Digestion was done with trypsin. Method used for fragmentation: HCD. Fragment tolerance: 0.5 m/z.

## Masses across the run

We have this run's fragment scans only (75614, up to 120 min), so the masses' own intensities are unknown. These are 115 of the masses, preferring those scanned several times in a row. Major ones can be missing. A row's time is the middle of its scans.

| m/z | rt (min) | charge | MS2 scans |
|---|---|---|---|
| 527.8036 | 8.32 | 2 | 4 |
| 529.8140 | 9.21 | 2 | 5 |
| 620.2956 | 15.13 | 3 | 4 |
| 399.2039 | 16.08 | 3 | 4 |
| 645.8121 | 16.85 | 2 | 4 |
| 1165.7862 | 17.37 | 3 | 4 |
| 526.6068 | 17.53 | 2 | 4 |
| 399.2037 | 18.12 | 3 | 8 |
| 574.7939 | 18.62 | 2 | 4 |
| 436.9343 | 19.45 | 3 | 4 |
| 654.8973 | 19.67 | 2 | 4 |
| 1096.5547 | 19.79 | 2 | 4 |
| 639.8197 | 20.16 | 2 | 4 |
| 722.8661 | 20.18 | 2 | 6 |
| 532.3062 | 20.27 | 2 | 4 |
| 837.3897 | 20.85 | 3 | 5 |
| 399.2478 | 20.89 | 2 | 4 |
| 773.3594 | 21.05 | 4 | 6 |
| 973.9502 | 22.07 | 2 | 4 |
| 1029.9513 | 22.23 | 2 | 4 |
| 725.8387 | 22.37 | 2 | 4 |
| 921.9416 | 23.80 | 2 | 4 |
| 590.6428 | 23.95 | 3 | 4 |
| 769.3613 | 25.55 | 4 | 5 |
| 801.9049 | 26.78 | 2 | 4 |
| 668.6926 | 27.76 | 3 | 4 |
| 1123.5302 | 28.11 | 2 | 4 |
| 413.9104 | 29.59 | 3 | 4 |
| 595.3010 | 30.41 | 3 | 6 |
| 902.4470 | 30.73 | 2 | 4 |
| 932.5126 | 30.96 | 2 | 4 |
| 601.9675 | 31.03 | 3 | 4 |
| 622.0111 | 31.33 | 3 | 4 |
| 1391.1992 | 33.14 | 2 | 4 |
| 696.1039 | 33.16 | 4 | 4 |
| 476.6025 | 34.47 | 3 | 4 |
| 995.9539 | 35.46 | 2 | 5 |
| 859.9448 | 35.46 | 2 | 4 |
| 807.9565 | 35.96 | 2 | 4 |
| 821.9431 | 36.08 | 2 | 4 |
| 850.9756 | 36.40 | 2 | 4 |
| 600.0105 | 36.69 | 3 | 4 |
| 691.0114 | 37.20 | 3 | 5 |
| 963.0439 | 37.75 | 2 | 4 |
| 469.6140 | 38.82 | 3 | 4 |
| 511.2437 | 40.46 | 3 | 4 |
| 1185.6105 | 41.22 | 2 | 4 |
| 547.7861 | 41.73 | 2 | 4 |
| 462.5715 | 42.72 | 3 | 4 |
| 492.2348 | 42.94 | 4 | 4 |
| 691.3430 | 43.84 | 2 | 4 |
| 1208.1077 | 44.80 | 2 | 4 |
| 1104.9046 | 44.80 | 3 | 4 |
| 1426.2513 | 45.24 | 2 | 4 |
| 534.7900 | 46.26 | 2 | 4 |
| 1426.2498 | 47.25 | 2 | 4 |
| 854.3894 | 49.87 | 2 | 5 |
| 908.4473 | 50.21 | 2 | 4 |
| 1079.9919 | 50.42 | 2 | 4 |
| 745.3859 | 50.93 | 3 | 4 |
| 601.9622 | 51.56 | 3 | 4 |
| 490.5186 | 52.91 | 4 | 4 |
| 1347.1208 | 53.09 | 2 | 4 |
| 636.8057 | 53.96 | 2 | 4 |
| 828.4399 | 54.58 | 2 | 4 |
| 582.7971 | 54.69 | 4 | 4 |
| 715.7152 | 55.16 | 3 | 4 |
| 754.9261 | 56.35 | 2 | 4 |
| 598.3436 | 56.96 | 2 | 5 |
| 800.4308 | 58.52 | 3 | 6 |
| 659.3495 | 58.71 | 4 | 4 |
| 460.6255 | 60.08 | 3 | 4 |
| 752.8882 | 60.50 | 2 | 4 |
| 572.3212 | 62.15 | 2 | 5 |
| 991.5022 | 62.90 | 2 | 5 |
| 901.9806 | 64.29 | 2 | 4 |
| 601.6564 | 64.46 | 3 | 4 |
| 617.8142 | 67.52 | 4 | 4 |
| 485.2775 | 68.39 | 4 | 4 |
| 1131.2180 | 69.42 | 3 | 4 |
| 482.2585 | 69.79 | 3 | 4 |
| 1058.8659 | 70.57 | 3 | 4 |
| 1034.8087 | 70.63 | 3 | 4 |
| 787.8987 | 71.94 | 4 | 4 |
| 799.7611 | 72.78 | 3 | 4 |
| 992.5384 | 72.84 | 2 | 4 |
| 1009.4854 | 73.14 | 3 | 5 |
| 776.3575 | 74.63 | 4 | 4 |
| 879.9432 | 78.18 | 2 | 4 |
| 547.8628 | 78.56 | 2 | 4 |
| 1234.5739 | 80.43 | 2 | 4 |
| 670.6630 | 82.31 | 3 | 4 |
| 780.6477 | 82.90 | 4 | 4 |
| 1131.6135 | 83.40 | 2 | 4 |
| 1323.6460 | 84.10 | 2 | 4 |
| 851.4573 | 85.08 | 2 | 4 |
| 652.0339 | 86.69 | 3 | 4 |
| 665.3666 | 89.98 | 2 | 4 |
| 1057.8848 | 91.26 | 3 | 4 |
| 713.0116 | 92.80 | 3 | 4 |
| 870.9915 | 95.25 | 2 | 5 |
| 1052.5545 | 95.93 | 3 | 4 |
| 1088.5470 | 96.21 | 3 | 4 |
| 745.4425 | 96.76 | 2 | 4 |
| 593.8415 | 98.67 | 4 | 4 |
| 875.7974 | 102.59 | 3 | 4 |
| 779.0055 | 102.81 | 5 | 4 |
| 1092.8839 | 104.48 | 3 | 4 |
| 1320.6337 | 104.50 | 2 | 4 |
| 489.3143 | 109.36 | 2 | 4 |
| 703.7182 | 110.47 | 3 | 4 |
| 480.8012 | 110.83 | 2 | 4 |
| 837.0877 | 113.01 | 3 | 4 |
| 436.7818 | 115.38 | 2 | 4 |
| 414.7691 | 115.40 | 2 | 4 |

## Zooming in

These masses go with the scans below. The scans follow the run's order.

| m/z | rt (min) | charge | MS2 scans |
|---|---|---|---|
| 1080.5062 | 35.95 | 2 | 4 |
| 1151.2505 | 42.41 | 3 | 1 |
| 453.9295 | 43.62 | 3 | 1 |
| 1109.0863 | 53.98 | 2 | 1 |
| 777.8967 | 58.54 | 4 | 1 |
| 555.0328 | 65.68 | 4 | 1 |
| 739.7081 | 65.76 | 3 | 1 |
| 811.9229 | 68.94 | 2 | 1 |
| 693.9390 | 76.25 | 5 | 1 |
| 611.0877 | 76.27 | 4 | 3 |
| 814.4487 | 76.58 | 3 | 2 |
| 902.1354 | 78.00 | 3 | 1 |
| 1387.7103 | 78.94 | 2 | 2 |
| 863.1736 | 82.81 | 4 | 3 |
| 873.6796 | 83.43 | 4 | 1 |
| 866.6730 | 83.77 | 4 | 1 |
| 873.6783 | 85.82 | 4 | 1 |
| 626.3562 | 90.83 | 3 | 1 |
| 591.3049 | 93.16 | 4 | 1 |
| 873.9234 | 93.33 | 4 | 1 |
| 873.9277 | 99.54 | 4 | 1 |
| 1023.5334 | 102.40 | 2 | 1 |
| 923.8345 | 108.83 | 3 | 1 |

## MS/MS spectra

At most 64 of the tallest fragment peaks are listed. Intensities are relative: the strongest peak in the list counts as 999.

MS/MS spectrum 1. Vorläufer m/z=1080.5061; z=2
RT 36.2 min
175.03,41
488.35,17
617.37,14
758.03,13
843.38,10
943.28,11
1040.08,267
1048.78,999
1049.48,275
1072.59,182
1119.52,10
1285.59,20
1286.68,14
Marked peaks: 175.03 y1 +R, 488.35 y4 +LAE, 617.37 y5 +E, 843.38 y7 +PE, 1119.52 b9
Proposed peptides:
* QM[Oxidation]LQEMGREPTPEELAER: 0.75
* QMLQEM[Oxidation]GREPTPEELAER: 0.15

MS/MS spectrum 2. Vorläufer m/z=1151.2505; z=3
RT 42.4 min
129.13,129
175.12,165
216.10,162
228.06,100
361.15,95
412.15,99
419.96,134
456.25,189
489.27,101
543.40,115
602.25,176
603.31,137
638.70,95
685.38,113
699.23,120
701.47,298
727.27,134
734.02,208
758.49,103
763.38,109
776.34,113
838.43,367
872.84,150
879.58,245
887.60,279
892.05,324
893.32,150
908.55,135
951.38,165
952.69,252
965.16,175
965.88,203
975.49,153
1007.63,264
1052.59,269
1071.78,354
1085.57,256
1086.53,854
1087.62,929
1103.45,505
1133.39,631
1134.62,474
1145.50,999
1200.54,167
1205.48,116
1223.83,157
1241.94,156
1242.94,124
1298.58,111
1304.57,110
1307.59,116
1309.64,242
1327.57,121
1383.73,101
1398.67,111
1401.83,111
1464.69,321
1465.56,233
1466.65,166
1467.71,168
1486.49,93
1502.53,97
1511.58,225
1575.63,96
Marked peaks: 175.12 y1 +R, 361.15 y3 +GE, 489.27 y4 +Q, 602.25 y5 +L, 701.47 y6 +V, 838.43 y7 +H, 419.96 y7^2+, 1052.59 y9 +TI, 1309.64 y12 +SAV, 776.34 y14^2+ +NQ, 1327.57 y24^2+, 1511.58 y27^2+ +PTK[Carbamyl], 216.10 b2 +NT, 893.32 b16^2+, 1071.78 b19^2+ +DNQ, 1200.54 b22^2+ +SAV, 1307.59 b24^2+ +TI, 412.15 b4-H2O, 1467.71 b13-NH3, 1298.58 b24-H2O^2+, 908.55 a8, 951.38 y8 or b17^2+, 1145.50 precursor-H2O^3+
Proposed peptides:
* NTTIPTK[Carbamyl]HSQVFSTAEDNQSAVTIHVLQGER: 0.35
* something unlisted: 0.65

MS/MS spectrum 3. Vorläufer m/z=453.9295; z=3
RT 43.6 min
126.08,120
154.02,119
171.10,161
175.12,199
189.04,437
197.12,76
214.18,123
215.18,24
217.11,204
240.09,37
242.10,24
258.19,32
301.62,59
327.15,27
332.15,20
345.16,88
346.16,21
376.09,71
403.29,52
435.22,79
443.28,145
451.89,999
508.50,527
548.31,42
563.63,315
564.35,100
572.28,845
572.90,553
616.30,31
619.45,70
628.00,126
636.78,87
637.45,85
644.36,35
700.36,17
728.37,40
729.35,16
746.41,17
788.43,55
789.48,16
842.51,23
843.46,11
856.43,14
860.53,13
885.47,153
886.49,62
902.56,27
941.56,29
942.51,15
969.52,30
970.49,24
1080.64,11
Marked peaks: 175.12 y1 +R, 435.22 y3 +FI, 548.31 y4 +L, 403.29 y6^2+ +TR, 902.56 y7 +P, 451.89 y7^2+, 301.62 y7^3+, 508.50 y8^2+ +L, 572.28 y9^2+ +Q, 636.78 y10^2+ +E, 217.11 b2 +SE, 345.16 b3 +Q, 885.47 y7-NH3, 563.63 y9-H2O^2+, 628.00 y10-H2O^2+, 327.15 b3-H2O, 189.04 a2, 443.28 y7-NH3^2+ or y7-H2O^2+, 886.49 y7-NH3 iso1
Proposed peptides:
* SEQLPTRLFIR: 0.99

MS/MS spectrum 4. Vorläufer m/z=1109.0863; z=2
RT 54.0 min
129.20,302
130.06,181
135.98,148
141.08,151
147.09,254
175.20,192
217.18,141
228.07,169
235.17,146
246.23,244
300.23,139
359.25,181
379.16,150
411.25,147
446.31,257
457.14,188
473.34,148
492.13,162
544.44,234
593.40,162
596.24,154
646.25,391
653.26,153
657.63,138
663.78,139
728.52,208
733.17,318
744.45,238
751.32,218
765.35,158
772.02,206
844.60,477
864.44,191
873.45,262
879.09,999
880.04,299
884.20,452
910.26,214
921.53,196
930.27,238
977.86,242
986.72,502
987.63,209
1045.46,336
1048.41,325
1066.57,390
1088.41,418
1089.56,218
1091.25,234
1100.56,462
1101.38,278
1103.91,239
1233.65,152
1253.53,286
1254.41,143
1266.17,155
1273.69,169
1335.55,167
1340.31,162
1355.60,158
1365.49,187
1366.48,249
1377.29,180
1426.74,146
Marked peaks: 147.09 y1 +K, 359.25 y3 +IV, 473.34 y4 +N, 544.44 y5 +A, 657.63 y6 +I, 744.45 y7 +S, 1088.41 y11, 446.31 b5, 129.20 y1-H2O, 228.07 b3-H2O or y2-H2O, 246.23 y2 or b3, 986.72 y19^2+ or b20^2+, 1100.56 precursor-H2O^2+, 1089.56 y11 iso1
Proposed peptides:
* STGEAVRSQNVMAAASIANIVK: 0.99

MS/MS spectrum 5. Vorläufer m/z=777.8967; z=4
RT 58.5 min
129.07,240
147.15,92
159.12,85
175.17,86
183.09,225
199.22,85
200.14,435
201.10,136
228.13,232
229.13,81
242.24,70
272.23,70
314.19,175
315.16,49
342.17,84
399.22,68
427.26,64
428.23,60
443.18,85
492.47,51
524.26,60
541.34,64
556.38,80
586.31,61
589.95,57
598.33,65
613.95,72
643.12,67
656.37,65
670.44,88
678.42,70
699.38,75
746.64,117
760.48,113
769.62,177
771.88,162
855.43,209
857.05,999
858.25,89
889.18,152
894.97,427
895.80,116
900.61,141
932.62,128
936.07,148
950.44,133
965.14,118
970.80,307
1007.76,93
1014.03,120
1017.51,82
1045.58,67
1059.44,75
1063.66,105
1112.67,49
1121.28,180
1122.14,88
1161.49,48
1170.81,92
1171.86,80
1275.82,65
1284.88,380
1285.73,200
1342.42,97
Marked peaks: 147.15 y1 +K, 855.43 y7, 900.61 y15^2+, 950.44 y16^2+ +V, 1014.03 y17^2+ +K, 1121.28 y19^2+ +DV, 1170.81 y20^2+ +V, 1284.88 y22^2+ +PM, 857.05 y22^3+, 894.97 y23^3+ +N, 932.62 y24^3+ +L, 970.80 y25^3+ +N, 200.14 b2 +AQ, 314.19 b3 +N, 427.26 b4 +L, 541.34 b5 +N, 769.62 b7 +PM, 129.07 y1-H2O, 183.09 b2-NH3, 399.22 a4, 556.38 y9^2+ or y14-H2O^3+, 670.44 y11^2+ or y17-H2O^3+, 1063.66 b19^2+ or y18^2+
Proposed peptides:
* AQNLNPMVDVKVDTEDVEKKPESFFTK: 0.99

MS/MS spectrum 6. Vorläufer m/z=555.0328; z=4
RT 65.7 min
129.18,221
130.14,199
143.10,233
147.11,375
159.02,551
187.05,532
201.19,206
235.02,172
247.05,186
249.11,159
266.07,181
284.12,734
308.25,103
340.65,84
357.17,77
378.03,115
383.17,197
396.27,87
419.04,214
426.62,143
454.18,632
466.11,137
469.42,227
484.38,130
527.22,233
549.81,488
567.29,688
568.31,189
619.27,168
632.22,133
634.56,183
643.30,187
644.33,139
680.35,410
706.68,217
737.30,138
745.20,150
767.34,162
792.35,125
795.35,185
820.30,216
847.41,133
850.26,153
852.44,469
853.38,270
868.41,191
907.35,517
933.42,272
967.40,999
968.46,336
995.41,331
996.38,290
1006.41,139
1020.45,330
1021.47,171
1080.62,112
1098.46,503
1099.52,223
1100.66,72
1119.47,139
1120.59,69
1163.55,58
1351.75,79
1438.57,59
Marked peaks: 147.11 y1 +K, 284.12 y2 +H, 383.17 y3 +V, 454.18 y4 +A, 567.29 y5 +L, 680.35 y6 +L, 340.65 y6^2+, 795.35 y7 +D, 852.44 y8 +G, 426.62 y8^2+, 484.38 y9^2+ +D, 1098.46 y10 +M, 549.81 y10^2+, 706.68 y20^3+, 187.05 b2 +VS, 1006.41 b10, 1119.47 b11 +I, 266.07 y2-H2O, 357.17 b4-H2O, 159.02 a2, 967.40 y9 or b19^2+, 568.31 y5 iso1, 853.38 y8 iso1, 1099.52 y10 iso1, 1120.59 b11 iso1
Proposed peptides:
* VSGMSMKDIGIMDGDLLAVHK: 0.99

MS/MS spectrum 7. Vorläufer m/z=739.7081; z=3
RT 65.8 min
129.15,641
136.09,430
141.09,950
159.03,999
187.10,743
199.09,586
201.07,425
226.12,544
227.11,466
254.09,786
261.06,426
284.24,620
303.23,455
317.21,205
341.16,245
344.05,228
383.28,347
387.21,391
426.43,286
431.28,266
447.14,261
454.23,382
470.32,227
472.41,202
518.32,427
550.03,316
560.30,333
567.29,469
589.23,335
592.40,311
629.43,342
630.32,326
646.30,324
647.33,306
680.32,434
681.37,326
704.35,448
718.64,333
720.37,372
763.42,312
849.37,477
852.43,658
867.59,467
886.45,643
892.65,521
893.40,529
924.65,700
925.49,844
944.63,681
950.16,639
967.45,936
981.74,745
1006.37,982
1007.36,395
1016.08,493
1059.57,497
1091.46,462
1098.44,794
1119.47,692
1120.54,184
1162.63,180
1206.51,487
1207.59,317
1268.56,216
Same neutral mass as scan 6, in a different charge state and at about the same time. The peaks in common include that scan's b11, y3, y4, y5, y6, y8, y10 and y10^2+.
Marked peaks: 383.28 y3 +VHK, 454.23 y4 +A, 567.29 y5 +L, 680.32 y6 +L, 341.16 y6^2+, 852.43 y8 +GD, 967.45 y9 +D, 1098.44 y10 +M, 550.03 y10^2+, 1268.56 y12 +GI, 1016.08 y19^2+, 1059.57 y20^2+ +S, 187.10 b2 +VS, 1006.37 b10, 1119.47 b11 +I, 560.30 b11^2+, 159.03 a2, 284.24 y2 or y5^2+, 1007.36 b10 iso1, 1120.54 b11 iso1
Proposed peptides:
* VSGMSMKDIGIMDGDLLAVHK: 0.99

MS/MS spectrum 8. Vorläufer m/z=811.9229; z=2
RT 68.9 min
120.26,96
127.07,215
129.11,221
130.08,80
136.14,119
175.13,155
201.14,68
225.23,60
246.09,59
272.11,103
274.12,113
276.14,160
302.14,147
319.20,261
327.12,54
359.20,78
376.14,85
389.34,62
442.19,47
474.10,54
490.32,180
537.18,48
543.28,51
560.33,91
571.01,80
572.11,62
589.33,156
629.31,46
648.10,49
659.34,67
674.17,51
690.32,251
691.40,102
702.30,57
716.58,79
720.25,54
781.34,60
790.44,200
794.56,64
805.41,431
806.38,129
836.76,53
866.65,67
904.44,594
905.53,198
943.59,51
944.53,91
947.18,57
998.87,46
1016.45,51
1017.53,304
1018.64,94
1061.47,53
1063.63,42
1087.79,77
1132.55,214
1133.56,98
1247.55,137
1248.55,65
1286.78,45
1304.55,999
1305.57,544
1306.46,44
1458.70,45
Marked peaks: 175.13 y1 +R, 276.14 y2 +T, 389.34 y3 +L, 490.32 y4 +T, 589.33 y5 +V, 690.32 y6 +T, 805.41 y7 +D, 904.44 y8 +V, 1017.53 y9 +I, 1132.55 y10 +D, 1247.55 y11 +D, 1304.55 y12 +G, 319.20 b2 +FK[Carbamyl], 376.14 b3 +G, 1133.56 b10, 1458.70 y13-NH3, 302.14 b2-NH3, 359.20 b3-NH3, 474.10 b4-NH3, 702.30 b6-NH3, 1016.45 b9-H2O, 691.40 y6 iso1, 806.38 y7 iso1, 905.53 y8 iso1, 1018.64 y9 iso1, 1248.55 y11 iso1, 1305.57 y12 iso1
Proposed peptides:
* FK[Carbamyl]GDDIVDTVTLTR: 0.75
* [Carbamyl]-FKGDDIVDTVTLTR: 0.10

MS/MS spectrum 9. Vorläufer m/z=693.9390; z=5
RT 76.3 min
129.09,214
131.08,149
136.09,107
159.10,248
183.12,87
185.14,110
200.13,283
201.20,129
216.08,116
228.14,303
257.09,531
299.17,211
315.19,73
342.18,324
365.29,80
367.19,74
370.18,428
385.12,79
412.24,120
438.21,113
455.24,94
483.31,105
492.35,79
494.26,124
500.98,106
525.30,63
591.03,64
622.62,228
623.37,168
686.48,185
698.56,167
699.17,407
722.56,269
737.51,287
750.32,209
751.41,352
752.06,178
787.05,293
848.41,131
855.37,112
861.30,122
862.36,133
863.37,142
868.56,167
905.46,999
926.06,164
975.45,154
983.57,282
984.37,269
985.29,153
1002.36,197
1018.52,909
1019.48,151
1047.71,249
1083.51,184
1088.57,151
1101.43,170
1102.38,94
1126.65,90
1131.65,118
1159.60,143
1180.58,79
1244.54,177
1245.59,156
Marked peaks: 492.35 y4, 750.32 y6 +EE, 863.37 y7 +I, 1244.54 y10 +PFH, 737.51 y12^2+ +TK, 787.05 y13^2+ +V, 926.06 y15^2+ +DY, 983.57 y16^2+ +D, 1018.52 y17^2+ +A, 722.56 y19^3+ +AG, 1126.65 y20^2+ +S, 1002.36 b8, 1101.43 b9 +V, 228.14 y2-H2O, 385.12 b3-H2O, 855.37 b7-H2O, 868.56 y14^2+ or b23^3+, 1047.71 y18^2+ or b19^2+, 1083.51 b9-H2O or y19^2+, 136.09 immonium Y, 159.10 immonium W, 1102.38 b9 iso1, 1245.59 y10 iso1
Proposed peptides:
* ESWQDKVEVLSAGADDYVTKPFHIEEVM[Oxidation]AR: 0.99

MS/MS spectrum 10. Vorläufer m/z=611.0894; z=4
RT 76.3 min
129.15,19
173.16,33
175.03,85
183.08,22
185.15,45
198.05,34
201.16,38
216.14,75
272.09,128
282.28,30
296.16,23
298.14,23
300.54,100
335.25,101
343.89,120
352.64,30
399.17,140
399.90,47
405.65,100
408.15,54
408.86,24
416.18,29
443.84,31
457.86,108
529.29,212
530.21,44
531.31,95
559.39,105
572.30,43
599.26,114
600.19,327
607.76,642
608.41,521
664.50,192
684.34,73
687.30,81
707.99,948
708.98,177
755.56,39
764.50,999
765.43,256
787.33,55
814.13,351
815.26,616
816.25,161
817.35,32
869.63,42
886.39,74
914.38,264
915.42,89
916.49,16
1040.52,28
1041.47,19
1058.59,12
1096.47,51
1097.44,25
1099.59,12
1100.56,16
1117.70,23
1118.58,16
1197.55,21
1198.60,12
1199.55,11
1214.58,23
Marked peaks: 175.03 y1 +R, 531.31 y4 +LSR, 559.39 y9^2+, 1214.58 y10 +P, 607.76 y10^2+, 664.50 y11^2+ +L, 707.99 y12^2+ +S, 764.50 y13^2+ +I, 814.13 y14^2+ +V, 272.09 b2 +RN[Deamidated], 416.18 b4 +SG, 529.29 b5 +L, 600.19 b6 +A, 300.54 b6^2+, 687.30 b7 +S, 815.26 b8 +Q, 408.15 b8^2+, 914.38 b9 +V, 457.86 b9^2+, 1197.55 y10-NH3, 335.25 b7-H2O^2+, 1096.47 b11-H2O, 572.30 a6, 787.33 a8, 886.39 a9, 399.17 b4-NH3 or b8-H2O^2+, 530.21 b5 iso1, 816.25 b8 iso1, 915.42 b9 iso1, 1198.60 y10-NH3 iso1
Proposed peptides:
* RN[Deamidated]SGLASQVISLPPFQVDLSRR: 0.75
* RN[Deamidated]SGLASQVISIPPFQVDLSRR: 0.20

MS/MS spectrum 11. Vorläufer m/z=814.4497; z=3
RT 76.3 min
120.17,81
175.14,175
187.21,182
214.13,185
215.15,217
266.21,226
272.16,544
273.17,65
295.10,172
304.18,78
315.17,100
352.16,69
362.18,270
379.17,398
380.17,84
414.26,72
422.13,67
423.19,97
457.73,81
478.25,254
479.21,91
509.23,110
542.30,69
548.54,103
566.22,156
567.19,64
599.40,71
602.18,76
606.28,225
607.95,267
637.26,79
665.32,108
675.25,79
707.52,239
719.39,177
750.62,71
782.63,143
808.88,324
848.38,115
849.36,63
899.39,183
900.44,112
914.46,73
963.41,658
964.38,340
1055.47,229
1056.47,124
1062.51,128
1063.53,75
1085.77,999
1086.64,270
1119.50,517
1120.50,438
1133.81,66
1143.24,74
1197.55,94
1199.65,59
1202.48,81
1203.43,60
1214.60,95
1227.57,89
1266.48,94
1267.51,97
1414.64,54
Marked peaks: 175.14 y1 +R, 266.21 y4^2+ +LSR, 1214.60 y10, 607.95 y10^2+, 1414.64 y12 +SL, 1085.77 y20^2+, 1143.24 y21^2+ +N[Deamidated], 272.16 b2 +RN[Deamidated], 914.46 b9, 457.73 b9^2+, 1227.57 b12 +ISL, 1197.55 y10-NH3, 808.88 precursor-H2O^3+, 120.17 immonium F
Proposed peptides:
* RN[Deamidated]SGLASQVISLPPFQVDLSRR: 0.45
* RN[Deamidated]SGLASQVISIPPFQVDLSRR: 0.10
* RNSGLASQ[Deamidated]VISLPPFQVDLSRR: 0.05
* something unlisted: 0.40

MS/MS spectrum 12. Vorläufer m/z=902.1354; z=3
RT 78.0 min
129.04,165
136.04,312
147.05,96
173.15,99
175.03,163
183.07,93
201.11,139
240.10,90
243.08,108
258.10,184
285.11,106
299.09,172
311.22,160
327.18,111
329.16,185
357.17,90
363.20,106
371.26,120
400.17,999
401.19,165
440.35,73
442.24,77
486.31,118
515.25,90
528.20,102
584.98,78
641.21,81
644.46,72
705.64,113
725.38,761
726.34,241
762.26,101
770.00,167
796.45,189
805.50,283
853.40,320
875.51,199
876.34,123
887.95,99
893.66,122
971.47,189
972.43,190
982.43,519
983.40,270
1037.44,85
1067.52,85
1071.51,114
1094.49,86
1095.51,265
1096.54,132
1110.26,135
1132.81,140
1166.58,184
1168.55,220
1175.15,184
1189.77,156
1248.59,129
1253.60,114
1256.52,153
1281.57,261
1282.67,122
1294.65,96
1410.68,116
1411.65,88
Marked peaks: 175.03 y1 +R, 400.17 y3 +PQ, 515.25 y4 +D, 725.38 y6 +PL, 363.20 y6^2+, 853.40 y7 +Q, 982.43 y8 +E, 1095.51 y9 +I, 1166.58 y10 +A, 1294.65 y11 +Q, 1110.26 y19^2+, 201.11 b2 +EA, 258.10 b3 +G, 357.17 b4 +V, 486.31 b5 +E, 528.20 b10^2+, 1168.55 b11 +L, 584.98 b11^2+, 1281.57 b12 +I, 641.21 b12^2+, 1410.68 b13 +E, 770.00 b14^2+ +Q, 805.50 b15^2+ +A, 285.11 y2-H2O, 183.07 b2-H2O, 240.10 b3-H2O, 1037.44 b10-H2O, 796.45 b15-H2O^2+, 329.16 a4, 401.19 y3 iso1, 726.34 y6 iso1, 983.40 y8 iso1, 1096.54 y9 iso1, 1282.67 b12 iso1, 1411.65 b13 iso1
Proposed peptides:
* EAGVEEQGRVLIEQAIEQPLDPQR: 0.99

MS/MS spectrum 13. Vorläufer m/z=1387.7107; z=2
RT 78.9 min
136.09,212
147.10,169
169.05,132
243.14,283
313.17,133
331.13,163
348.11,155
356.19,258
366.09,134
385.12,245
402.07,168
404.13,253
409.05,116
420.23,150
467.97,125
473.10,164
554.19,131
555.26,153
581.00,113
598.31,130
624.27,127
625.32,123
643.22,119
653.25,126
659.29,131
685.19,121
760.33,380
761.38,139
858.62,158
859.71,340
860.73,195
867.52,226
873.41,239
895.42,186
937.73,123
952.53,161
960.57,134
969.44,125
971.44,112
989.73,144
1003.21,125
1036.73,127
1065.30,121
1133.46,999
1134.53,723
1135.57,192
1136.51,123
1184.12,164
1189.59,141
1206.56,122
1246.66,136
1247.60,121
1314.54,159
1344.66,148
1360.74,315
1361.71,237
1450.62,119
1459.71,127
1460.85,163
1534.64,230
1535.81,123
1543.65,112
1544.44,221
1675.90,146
Marked peaks: 147.10 y1 +K, 402.07 y4 +TGP, 473.10 y5 +A, 659.29 y7 +AD, 760.33 y8 +T, 873.41 y9 +I, 1133.46 y11 +PY, 1246.66 y12 +L, 1360.74 y13 +N, 1459.71 y14 +V, 1675.90 y16 +TD, 243.14 b2 +AK[Carbamyl], 356.19 b3 +I, 598.31 b5 +EL, 685.19 b6 +S, 971.44 b9 +SAQ, 385.12 y4-NH3, 136.09 immonium Y, 761.38 y8 iso1, 1134.53 y11 iso1, 1247.60 y12 iso1, 1361.71 y13 iso1
Proposed peptides:
* AK[Carbamyl]IELSSAQQTDVNLPYITADATGPK: 0.90

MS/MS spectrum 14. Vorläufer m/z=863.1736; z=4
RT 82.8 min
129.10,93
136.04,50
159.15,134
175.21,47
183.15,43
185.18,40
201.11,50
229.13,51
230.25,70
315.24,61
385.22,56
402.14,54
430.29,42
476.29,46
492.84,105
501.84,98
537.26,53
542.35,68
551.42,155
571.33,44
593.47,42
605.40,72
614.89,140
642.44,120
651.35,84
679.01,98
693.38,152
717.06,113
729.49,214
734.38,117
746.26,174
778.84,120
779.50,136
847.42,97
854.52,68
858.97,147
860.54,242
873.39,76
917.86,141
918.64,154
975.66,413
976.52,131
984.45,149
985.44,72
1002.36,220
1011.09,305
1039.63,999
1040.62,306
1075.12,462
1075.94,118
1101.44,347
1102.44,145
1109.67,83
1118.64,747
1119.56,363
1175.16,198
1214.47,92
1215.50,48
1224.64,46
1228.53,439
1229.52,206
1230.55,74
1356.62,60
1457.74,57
Against scan 9, the neutral mass is about 15.99 Da lighter. Recurring here: scan 9's b8 and b9. Shifted by that mass, divided by the ion's charge: that scan's y4 to 476.29, y6 to 734.38, y7 to 847.42, y10 to 1228.53, y12^2+ to 729.49.
Marked peaks: 175.21 y1 +R, 476.29 y4 +VMA, 605.40 y5 +E, 734.38 y6 +E, 847.42 y7 +I, 984.45 y8 +H, 1228.53 y10 +PF, 614.89 y10^2+, 1356.62 y11 +K, 679.01 y11^2+, 1457.74 y12 +T, 729.49 y12^2+, 778.84 y13^2+ +V, 860.54 y14^2+ +Y, 917.86 y15^2+ +D, 975.66 y16^2+ +D, 1011.09 y17^2+ +A, 1039.63 y18^2+ +G, 693.38 y18^3+, 1075.12 y19^2+ +A, 717.06 y19^3+, 1118.64 y20^2+ +S, 1175.16 y21^2+ +L, 873.39 b7, 1002.36 b8 +E, 501.84 b8^2+, 1101.44 b9 +V, 551.42 b9^2+, 1214.47 b10 +L, 651.35 b11^2+ +S, 229.13 y2-NH3, 1109.67 y20-H2O^2+, 385.22 b3-H2O, 492.84 y8^2+ or b8-H2O^2+, 746.26 y20^3+ or a6, 858.97 precursor-H2O^4+, 136.04 immonium Y, 159.15 immonium W, 1102.44 b9 iso1, 1215.50 b10 iso1, 1229.52 y10 iso1
Proposed peptides:
* ESWQDKVEVLSAGADDYVTKPFHIEEVMAR: 0.99

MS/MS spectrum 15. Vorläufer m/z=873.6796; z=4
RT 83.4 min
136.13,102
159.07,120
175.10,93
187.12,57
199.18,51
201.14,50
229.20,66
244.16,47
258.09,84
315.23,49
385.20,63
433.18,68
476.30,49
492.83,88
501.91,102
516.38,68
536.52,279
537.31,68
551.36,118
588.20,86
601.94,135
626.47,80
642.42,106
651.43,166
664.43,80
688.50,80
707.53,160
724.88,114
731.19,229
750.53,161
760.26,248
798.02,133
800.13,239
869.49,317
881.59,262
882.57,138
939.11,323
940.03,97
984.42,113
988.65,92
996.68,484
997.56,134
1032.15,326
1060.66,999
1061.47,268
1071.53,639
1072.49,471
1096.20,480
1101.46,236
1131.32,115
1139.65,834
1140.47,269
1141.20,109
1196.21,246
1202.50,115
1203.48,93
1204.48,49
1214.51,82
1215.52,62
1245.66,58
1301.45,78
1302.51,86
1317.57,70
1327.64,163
Compared with scan 14, the neutral mass is about 42.02 Da heavier. The peaks in common include that scan's b8^2+, b9, b9^2+, b10, b11^2+, y1, y4 and y8. Shifted by that mass, divided by the ion's charge: that scan's y12^2+ to 750.53, y14^2+ to 881.59, y15^2+ to 939.11, y16^2+ to 996.68, y17^2+ to 1032.15.
Marked peaks: 175.10 y1 +R, 476.30 y4 +VMA, 984.42 y8, 750.53 y12^2+, 881.59 y14^2+ +YV, 939.11 y15^2+ +D, 626.47 y15^3+, 996.68 y16^2+ +D, 1032.15 y17^2+ +A, 688.50 y17^3+, 1060.66 y18^2+ +G, 707.53 y18^3+, 1096.20 y19^2+ +A, 731.19 y19^3+, 1139.65 y20^2+ +S, 760.26 y20^3+, 1196.21 y21^2+ +L, 798.02 y21^3+, 501.91 b8^2+, 1101.46 b9 +V, 551.36 b9^2+, 1214.51 b10 +L, 651.43 b11^2+ +S, 229.20 y2-NH3, 588.20 y5-NH3, 199.18 b2-H2O, 385.20 b3-H2O, 492.83 y8^2+ or b8-H2O^2+, 800.13 y13^2+ or b15-NH3^2+, 1131.32 y9 or y20-NH3^2+, 869.49 precursor-H2O^4+, 136.13 immonium Y, 159.07 immonium W, 1215.52 b10 iso1
Proposed peptides:
* ESWQDKVEVLSAGADDYVTK[Acetyl]PFHIEEVMAR: 0.85
* something unlisted: 0.15

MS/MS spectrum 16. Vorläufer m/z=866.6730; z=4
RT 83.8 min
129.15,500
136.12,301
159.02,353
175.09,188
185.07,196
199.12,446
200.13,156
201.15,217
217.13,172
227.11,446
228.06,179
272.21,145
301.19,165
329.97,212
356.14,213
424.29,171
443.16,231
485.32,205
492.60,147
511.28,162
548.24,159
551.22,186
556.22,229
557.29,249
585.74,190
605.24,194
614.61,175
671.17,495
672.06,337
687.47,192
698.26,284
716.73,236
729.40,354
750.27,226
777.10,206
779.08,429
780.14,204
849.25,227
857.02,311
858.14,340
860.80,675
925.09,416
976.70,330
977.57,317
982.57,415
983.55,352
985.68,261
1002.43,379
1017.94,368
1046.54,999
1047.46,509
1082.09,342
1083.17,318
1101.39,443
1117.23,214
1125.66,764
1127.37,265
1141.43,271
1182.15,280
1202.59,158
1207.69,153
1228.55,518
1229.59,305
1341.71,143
Marked peaks: none made
Proposed peptides: unknown

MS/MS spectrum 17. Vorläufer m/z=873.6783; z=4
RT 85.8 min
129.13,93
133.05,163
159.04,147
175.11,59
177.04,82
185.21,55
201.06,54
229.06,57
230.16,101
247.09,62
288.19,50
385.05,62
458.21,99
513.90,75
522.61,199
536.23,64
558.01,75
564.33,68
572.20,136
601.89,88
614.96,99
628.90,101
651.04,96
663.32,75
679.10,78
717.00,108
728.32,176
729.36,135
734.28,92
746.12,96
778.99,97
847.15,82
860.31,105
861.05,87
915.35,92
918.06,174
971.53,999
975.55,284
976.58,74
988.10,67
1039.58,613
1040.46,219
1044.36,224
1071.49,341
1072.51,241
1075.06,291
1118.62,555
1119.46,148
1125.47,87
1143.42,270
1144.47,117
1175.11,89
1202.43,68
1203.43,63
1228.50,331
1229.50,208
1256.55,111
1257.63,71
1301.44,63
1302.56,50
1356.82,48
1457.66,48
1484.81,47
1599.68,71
Relative to scan 14, this peptide measures about 42.02 Da heavier. Recurring here: scan 14's y12, y13^2+, y15^2+, y16^2+, y18^2+, y19^2+, y20^2+ and y21^2+. Moved by the same mass, divided by the ion's charge: that scan's b7 to 915.35, b8 to 1044.36, b8^2+ to 522.61, b9 to 1143.42, b9^2+ to 572.20.
Marked peaks: 175.11 y1 +R, 734.28 y6, 847.15 y7 +I, 1228.50 y10 +PFH, 614.96 y10^2+, 1356.82 y11 +K, 679.10 y11^2+, 1457.66 y12 +T, 778.99 y13^2+ +V, 918.06 y15^2+ +DY, 975.55 y16^2+ +D, 1039.58 y18^2+ +GA, 1075.06 y19^2+ +A, 1118.62 y20^2+ +S, 746.12 y20^3+, 1175.11 y21^2+ +L, 988.10 y26^3+, 915.35 b7, 1044.36 b8 +E, 522.61 b8^2+, 1143.42 b9 +V, 572.20 b9^2+, 1256.55 b10 +L, 628.90 b10^2+, 229.06 y2-NH3, 385.05 b3-H2O, 1125.47 b9-H2O, 458.21 y4-H2O or b7^2+, 159.04 immonium W, 1144.47 b9 iso1, 1229.50 y10 iso1, 1257.63 b10 iso1
Proposed peptides:
* ESWQDK[Acetyl]VEVLSAGADDYVTKPFHIEEVMAR: 0.65
* something unlisted: 0.35

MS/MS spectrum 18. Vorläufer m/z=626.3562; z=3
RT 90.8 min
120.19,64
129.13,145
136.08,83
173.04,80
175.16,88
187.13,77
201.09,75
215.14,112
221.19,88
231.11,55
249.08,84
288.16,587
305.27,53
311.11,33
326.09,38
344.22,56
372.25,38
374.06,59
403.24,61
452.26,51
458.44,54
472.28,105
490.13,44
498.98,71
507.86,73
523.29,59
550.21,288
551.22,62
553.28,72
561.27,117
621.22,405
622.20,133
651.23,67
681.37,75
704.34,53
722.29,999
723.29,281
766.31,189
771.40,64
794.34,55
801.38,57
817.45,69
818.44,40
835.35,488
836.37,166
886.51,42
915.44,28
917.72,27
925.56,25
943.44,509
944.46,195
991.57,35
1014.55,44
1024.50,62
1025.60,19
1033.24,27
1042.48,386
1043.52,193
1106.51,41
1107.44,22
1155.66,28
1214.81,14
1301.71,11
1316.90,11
Marked peaks: 175.16 y1 +R, 288.16 y2 +L, 403.24 y3 +D, 550.21 y4 +F, 621.22 y5 +A, 311.11 y5^2+, 722.29 y6 +T, 835.35 y7 +I, 991.57 y9 +GV, 1106.51 y10 +D, 249.08 b2 +FT, 490.13 b4 +LK, 561.27 b5 +A, 771.40 b7 +PI, 886.51 b8 +D, 943.44 b9 +G, 1042.48 b10 +V, 1155.66 b11 +I, 704.34 y6-H2O, 817.45 y7-H2O, 231.11 b2-H2O, 1024.50 b10-H2O, 221.19 a2, 472.28 b9^2+ or b4-H2O, 551.22 y4 iso1, 622.20 y5 iso1, 723.29 y6 iso1, 836.37 y7 iso1, 944.46 b9 iso1, 1025.60 b10-H2O iso1, 1043.52 b10 iso1, 1107.44 y10 iso1
Proposed peptides:
* FTLKAPIDGVITAFDLR: 0.99

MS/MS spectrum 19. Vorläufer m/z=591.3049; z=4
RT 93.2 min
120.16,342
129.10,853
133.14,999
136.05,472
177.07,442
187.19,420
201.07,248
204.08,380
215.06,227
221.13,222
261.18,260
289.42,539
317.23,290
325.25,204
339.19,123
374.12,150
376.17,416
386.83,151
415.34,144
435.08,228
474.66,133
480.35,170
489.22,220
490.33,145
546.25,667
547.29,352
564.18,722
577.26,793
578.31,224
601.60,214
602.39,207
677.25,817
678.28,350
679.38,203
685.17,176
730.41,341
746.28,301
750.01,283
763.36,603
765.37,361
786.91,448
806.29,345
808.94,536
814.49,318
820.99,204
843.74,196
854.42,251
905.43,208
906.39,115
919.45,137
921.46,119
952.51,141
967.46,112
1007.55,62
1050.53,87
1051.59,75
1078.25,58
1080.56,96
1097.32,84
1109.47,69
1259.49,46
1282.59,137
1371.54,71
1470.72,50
Marked peaks: 204.08 y2 +GK, 317.23 y3 +I, 480.35 y4 +Y, 577.26 y5 +P, 952.51 y8 +DIF, 1080.56 y9 +K, 786.91 y13^2+, 843.74 y14^2+ +I, 435.08 b3 +YRD, 564.18 b4 +E, 677.25 b5 +I, 339.19 b5^2+, 905.43 b7 +ID, 1282.59 b10 +TFE, 763.36 b12^2+ +KD, 129.10 y1-H2O, 120.16 immonium F, 136.05 immonium Y, 578.31 y5 iso1, 678.28 b5 iso1, 906.39 b7 iso1
Proposed peptides:
* YRDEIIDTFEKDIFPYIGK: 0.99

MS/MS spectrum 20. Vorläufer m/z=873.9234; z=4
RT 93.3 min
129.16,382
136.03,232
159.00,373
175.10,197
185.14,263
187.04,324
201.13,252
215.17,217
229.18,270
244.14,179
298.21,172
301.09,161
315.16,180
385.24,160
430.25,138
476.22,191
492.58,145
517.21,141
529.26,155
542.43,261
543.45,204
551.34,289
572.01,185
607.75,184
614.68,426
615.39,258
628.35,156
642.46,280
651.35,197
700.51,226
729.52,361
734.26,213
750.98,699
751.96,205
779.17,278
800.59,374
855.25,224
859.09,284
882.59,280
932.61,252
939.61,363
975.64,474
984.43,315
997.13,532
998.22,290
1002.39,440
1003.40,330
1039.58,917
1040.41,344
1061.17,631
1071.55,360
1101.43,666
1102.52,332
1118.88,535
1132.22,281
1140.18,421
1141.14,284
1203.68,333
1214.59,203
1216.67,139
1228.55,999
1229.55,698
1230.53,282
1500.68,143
Relative to scan 14, this peptide measures about 43.00 Da heavier. Shared peaks include scan 14's b10, b11^2+, y1, y4, y6, y8, y10 and y10^2+. Shifted by that mass, divided by the ion's charge: that scan's y11^2+ to 700.51, y13^2+ to 800.59, y15^2+ to 939.61, y18^2+ to 1061.17, y20^2+ to 1140.18.
Marked peaks: 175.10 y1 +R, 476.22 y4 +VMA, 734.26 y6 +EE, 984.43 y8 +HI, 1228.55 y10 +PF, 614.68 y10^2+, 700.51 y11^2+ +K[Carbamyl], 800.59 y13^2+ +VT, 939.61 y15^2+ +DY, 1061.17 y18^2+ +GAD, 1140.18 y20^2+ +SA, 1002.39 b8, 1101.43 b9 +V, 551.34 b9^2+, 1214.59 b10 +L, 607.75 b10^2+, 651.35 b11^2+ +S, 1039.58 b27^3+, 385.24 b3-H2O, 855.25 b7-H2O, 750.98 b14^2+ or y12^2+, 997.13 y16^2+ or b18^2+, 1500.68 y12 or b14, 136.03 immonium Y, 159.00 immonium W, 1003.40 b8 iso1, 1102.52 b9 iso1, 1229.55 y10 iso1
Proposed peptides:
* ESWQDKVEVLSAGADDYVTK[Carbamyl]PFHIEEVMAR: 0.90

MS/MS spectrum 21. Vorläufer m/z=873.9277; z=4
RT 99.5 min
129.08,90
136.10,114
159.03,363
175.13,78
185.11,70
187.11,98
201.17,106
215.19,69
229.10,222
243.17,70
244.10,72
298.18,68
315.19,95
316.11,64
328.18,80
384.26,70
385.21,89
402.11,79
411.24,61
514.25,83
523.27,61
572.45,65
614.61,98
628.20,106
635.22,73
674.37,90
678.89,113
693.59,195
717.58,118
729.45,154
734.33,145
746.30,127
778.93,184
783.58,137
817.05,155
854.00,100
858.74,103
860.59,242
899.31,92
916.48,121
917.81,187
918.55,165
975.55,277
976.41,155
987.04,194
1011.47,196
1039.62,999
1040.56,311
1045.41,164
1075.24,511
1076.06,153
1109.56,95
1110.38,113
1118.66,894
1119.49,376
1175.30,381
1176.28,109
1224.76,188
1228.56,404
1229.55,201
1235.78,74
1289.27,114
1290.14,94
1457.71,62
Same precursor as scan 20, but 6 min later. A modification may sit on another residue here, which would move the fragments between the two sites. The peaks in common include that scan's y1, y6 and y10.
Marked peaks: 175.13 y1 +R, 734.33 y6, 1228.56 y10, 678.89 y11^2+ +K, 1457.71 y12 +T, 729.45 y12^2+, 778.93 y13^2+ +V, 860.59 y14^2+ +Y, 917.81 y15^2+ +D, 975.55 y16^2+ +D, 1011.47 y17^2+ +A, 674.37 y17^3+, 1039.62 y18^2+ +G, 693.59 y18^3+, 1075.24 y19^2+ +A, 1118.66 y20^2+ +S, 746.30 y20^3+, 1175.30 y21^2+ +L, 1224.76 y22^2+ +V, 1289.27 y23^2+ +E, 916.48 b7, 1045.41 b8 +E, 523.27 b8^2+, 229.10 y2-NH3, 1109.56 y20-H2O^2+, 385.21 b3-H2O, 628.20 b5-H2O, 899.31 b7-NH3, 514.25 b4-NH3 or b8-H2O^2+, 817.05 y22^3+ or b6, 136.10 immonium Y, 159.03 immonium W, 1229.55 y10 iso1
Proposed peptides:
* ESWQDK[Carbamyl]VEVLSAGADDYVTKPFHIEEVMAR: 0.85
* something unlisted: 0.15

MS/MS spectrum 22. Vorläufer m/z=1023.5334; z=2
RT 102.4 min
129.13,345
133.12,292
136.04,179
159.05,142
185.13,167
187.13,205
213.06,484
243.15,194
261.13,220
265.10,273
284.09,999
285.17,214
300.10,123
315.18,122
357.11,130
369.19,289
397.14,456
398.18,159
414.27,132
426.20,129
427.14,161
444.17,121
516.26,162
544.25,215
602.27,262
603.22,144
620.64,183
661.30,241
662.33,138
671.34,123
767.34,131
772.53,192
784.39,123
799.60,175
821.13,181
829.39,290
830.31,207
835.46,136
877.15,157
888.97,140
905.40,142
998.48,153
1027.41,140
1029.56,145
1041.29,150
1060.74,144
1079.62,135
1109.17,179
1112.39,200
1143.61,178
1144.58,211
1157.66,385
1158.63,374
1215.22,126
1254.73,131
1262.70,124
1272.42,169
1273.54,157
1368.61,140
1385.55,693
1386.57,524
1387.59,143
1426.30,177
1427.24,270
Marked peaks: 265.10 y2 +FV, 661.30 y6, 1262.70 y12, 243.15 b2 +LE, 357.11 b3 +N, 444.17 b4 +S, 671.34 b7 +LGG, 784.39 b8 +I, 1027.41 b10 +KD, 1272.42 b13 +MGG, 1385.55 b14 +L, 799.60 b16^2+ +PD, 426.20 b4-H2O, 427.14 b4-NH3, 767.34 b8-NH3, 1368.61 b14-NH3, 662.33 y6 iso1, 1273.54 b13 iso1, 1386.57 b14 iso1
Proposed peptides:
* LENSLGGIKDMGGLPDALFV: 0.99

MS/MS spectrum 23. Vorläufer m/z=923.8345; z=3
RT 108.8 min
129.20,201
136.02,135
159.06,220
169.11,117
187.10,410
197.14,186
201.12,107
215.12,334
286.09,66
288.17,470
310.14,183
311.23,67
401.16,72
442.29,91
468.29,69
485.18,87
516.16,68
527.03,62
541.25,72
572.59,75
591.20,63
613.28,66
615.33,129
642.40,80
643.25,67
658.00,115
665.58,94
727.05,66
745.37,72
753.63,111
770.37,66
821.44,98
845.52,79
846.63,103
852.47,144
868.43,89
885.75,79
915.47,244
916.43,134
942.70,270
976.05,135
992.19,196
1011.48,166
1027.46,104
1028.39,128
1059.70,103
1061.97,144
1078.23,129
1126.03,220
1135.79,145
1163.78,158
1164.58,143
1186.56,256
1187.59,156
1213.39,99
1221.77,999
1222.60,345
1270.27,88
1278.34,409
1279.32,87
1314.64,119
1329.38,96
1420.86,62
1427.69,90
Marked peaks: 288.17 y2 +IR, 516.16 y4 +ID, 915.47 y8, 1028.39 y9 +L, 1186.56 y11 +GT, 1314.64 y12 +K, 658.00 y12^2+, 1427.69 y13 +L, 942.70 y17^2+, 992.19 y18^2+ +V, 1027.46 y19^2+ +A, 1135.79 y21^2+ +DT, 1221.77 y23^2+ +N[Deamidated]G, 1278.34 y24^2+ +L, 852.47 y24^3+, 215.12 b2 +LT, 197.14 b2-H2O, 310.14 b3-H2O, 770.37 b8-NH3, 868.43 b9-H2O, 187.10 a2, 615.33 y5 or b6, 1011.48 y9-NH3 or b20-H2O^2+, 1078.23 b21^2+ or y20^2+, 916.43 y8 iso1, 1187.59 y11 iso1
Proposed peptides:
* LTLN[Deamidated]GDTAVELDVLKGTLGQDVIDIR: 0.60
* something unlisted: 0.40

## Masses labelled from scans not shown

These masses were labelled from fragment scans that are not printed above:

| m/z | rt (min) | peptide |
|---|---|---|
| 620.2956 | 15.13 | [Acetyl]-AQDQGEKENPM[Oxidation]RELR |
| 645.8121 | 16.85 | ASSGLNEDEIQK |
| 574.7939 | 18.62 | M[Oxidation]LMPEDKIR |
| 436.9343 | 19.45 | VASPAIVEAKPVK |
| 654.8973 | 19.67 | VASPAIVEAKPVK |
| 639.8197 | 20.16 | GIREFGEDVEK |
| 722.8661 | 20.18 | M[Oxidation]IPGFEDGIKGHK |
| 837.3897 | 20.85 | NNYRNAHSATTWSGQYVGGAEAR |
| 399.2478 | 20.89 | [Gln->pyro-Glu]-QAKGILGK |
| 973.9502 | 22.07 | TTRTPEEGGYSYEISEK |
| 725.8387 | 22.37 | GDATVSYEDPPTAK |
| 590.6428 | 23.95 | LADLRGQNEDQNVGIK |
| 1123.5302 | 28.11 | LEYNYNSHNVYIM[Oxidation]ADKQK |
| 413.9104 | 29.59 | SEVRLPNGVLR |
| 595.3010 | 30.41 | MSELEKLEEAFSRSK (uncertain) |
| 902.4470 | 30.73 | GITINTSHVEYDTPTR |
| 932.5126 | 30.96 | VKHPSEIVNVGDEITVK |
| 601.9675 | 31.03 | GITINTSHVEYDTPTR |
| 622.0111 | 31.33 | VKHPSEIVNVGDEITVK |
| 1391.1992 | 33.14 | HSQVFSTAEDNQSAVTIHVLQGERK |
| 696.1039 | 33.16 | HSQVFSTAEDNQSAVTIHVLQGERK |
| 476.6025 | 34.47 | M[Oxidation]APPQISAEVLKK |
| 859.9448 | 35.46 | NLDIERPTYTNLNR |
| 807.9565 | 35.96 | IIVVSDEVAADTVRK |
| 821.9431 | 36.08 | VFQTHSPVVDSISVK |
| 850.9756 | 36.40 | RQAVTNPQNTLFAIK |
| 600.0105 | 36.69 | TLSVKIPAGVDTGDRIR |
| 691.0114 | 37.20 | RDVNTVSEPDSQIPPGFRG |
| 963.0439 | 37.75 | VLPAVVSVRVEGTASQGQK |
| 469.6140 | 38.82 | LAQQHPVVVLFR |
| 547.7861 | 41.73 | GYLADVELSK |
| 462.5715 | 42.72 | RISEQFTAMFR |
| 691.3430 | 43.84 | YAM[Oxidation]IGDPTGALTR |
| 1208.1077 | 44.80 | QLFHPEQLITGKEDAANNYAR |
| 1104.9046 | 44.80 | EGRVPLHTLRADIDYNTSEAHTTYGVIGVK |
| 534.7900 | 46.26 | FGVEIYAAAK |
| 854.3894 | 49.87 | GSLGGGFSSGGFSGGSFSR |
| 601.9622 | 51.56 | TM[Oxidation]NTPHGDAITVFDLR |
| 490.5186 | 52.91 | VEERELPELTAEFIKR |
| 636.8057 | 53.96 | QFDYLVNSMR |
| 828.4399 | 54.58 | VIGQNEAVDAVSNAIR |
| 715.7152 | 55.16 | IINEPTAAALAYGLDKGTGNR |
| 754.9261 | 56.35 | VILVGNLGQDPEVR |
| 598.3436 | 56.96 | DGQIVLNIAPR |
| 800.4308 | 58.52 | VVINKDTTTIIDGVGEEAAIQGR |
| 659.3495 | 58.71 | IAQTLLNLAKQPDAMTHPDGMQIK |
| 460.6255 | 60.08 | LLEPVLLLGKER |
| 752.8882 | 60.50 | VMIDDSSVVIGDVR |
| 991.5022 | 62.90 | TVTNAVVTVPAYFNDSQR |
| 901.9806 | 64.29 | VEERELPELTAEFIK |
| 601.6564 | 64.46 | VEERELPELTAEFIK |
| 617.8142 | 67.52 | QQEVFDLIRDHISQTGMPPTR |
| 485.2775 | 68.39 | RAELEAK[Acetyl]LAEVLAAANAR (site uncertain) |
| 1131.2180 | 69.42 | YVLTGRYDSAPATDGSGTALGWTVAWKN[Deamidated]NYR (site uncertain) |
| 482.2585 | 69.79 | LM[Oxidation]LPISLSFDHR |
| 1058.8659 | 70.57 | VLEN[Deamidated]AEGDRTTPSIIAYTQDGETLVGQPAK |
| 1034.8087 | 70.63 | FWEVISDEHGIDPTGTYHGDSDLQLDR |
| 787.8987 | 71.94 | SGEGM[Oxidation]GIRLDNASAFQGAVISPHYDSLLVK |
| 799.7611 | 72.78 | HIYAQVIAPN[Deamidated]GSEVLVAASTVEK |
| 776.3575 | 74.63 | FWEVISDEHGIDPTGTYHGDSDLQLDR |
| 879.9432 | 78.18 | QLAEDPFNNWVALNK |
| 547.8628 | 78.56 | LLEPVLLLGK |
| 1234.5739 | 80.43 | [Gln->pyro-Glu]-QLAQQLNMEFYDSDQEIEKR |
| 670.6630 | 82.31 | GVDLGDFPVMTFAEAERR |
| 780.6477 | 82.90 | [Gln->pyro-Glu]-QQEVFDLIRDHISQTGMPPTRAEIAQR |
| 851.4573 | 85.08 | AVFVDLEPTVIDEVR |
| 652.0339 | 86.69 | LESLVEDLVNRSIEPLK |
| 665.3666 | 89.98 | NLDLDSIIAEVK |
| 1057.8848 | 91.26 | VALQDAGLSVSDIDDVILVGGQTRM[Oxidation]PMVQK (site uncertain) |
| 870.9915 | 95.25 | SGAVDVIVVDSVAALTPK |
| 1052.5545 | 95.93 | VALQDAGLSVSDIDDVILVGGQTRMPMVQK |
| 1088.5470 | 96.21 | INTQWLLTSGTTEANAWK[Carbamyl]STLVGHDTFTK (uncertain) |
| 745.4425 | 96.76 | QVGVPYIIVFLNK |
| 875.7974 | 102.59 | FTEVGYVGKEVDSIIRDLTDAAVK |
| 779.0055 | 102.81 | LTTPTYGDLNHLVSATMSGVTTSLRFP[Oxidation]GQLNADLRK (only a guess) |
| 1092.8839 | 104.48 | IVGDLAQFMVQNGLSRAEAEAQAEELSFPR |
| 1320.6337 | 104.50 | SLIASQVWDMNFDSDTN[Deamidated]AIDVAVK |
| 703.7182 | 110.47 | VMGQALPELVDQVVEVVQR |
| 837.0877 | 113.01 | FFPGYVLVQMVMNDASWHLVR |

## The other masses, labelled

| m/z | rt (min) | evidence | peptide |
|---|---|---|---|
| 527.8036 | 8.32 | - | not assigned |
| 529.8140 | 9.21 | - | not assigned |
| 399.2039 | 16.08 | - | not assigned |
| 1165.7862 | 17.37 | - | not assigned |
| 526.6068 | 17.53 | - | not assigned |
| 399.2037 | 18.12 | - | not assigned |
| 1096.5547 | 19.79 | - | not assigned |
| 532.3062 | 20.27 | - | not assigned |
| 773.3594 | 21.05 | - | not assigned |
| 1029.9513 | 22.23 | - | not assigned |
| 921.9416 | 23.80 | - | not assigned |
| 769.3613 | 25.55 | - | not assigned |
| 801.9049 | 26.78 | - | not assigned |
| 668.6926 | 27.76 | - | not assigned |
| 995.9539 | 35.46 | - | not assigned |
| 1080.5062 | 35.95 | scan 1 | QM[Oxidation]LQEMGREPTPEELAER (site uncertain) |
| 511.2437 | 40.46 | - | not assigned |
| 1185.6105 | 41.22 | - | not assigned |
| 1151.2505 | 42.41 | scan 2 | NTTIPTK[Carbamyl]HSQVFSTAEDNQSAVTIHVLQGER (only a guess) |
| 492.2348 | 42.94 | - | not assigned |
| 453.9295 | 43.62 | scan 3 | SEQLPTRLFIR |
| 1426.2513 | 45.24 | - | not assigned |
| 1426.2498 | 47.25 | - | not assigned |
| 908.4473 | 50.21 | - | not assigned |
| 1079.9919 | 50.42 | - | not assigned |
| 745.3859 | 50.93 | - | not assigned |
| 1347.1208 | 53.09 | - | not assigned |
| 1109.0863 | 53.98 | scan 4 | STGEAVRSQNVMAAASIANIVK |
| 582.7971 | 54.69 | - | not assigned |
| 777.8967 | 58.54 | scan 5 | AQNLNPMVDVKVDTEDVEKKPESFFTK |
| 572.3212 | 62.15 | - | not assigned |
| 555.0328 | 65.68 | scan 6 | VSGMSMKDIGIMDGDLLAVHK |
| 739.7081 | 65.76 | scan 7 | VSGMSMKDIGIMDGDLLAVHK |
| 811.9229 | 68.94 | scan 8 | FK[Carbamyl]GDDIVDTVTLTR (site uncertain) |
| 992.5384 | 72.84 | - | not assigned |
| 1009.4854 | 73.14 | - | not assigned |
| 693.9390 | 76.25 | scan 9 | ESWQDKVEVLSAGADDYVTKPFHIEEVM[Oxidation]AR |
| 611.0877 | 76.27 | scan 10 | RN[Deamidated]SGLASQVISLPPFQVDLSRR (I or L uncertain) |
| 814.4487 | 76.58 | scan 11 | RN[Deamidated]SGLASQVISLPPFQVDLSRR (only a guess) |
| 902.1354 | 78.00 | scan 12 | EAGVEEQGRVLIEQAIEQPLDPQR |
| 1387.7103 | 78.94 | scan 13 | AK[Carbamyl]IELSSAQQTDVNLPYITADATGPK |
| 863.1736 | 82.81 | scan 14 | ESWQDKVEVLSAGADDYVTKPFHIEEVMAR |
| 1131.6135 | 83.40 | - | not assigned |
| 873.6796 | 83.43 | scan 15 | ESWQDKVEVLSAGADDYVTK[Acetyl]PFHIEEVMAR |
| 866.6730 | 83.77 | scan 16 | not assigned |
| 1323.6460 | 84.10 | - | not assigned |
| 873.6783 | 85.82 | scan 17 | ESWQDK[Acetyl]VEVLSAGADDYVTKPFHIEEVMAR (uncertain) |
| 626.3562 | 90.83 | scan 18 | FTLKAPIDGVITAFDLR |
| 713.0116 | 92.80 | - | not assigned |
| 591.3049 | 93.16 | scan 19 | YRDEIIDTFEKDIFPYIGK |
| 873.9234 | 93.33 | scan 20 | ESWQDKVEVLSAGADDYVTK[Carbamyl]PFHIEEVMAR |
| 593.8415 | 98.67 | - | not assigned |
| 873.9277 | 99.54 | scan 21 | ESWQDK[Carbamyl]VEVLSAGADDYVTKPFHIEEVMAR |
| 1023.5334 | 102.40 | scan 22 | LENSLGGIKDMGGLPDALFV |
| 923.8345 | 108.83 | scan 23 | LTLN[Deamidated]GDTAVELDVLKGTLGQDVIDIR (uncertain) |
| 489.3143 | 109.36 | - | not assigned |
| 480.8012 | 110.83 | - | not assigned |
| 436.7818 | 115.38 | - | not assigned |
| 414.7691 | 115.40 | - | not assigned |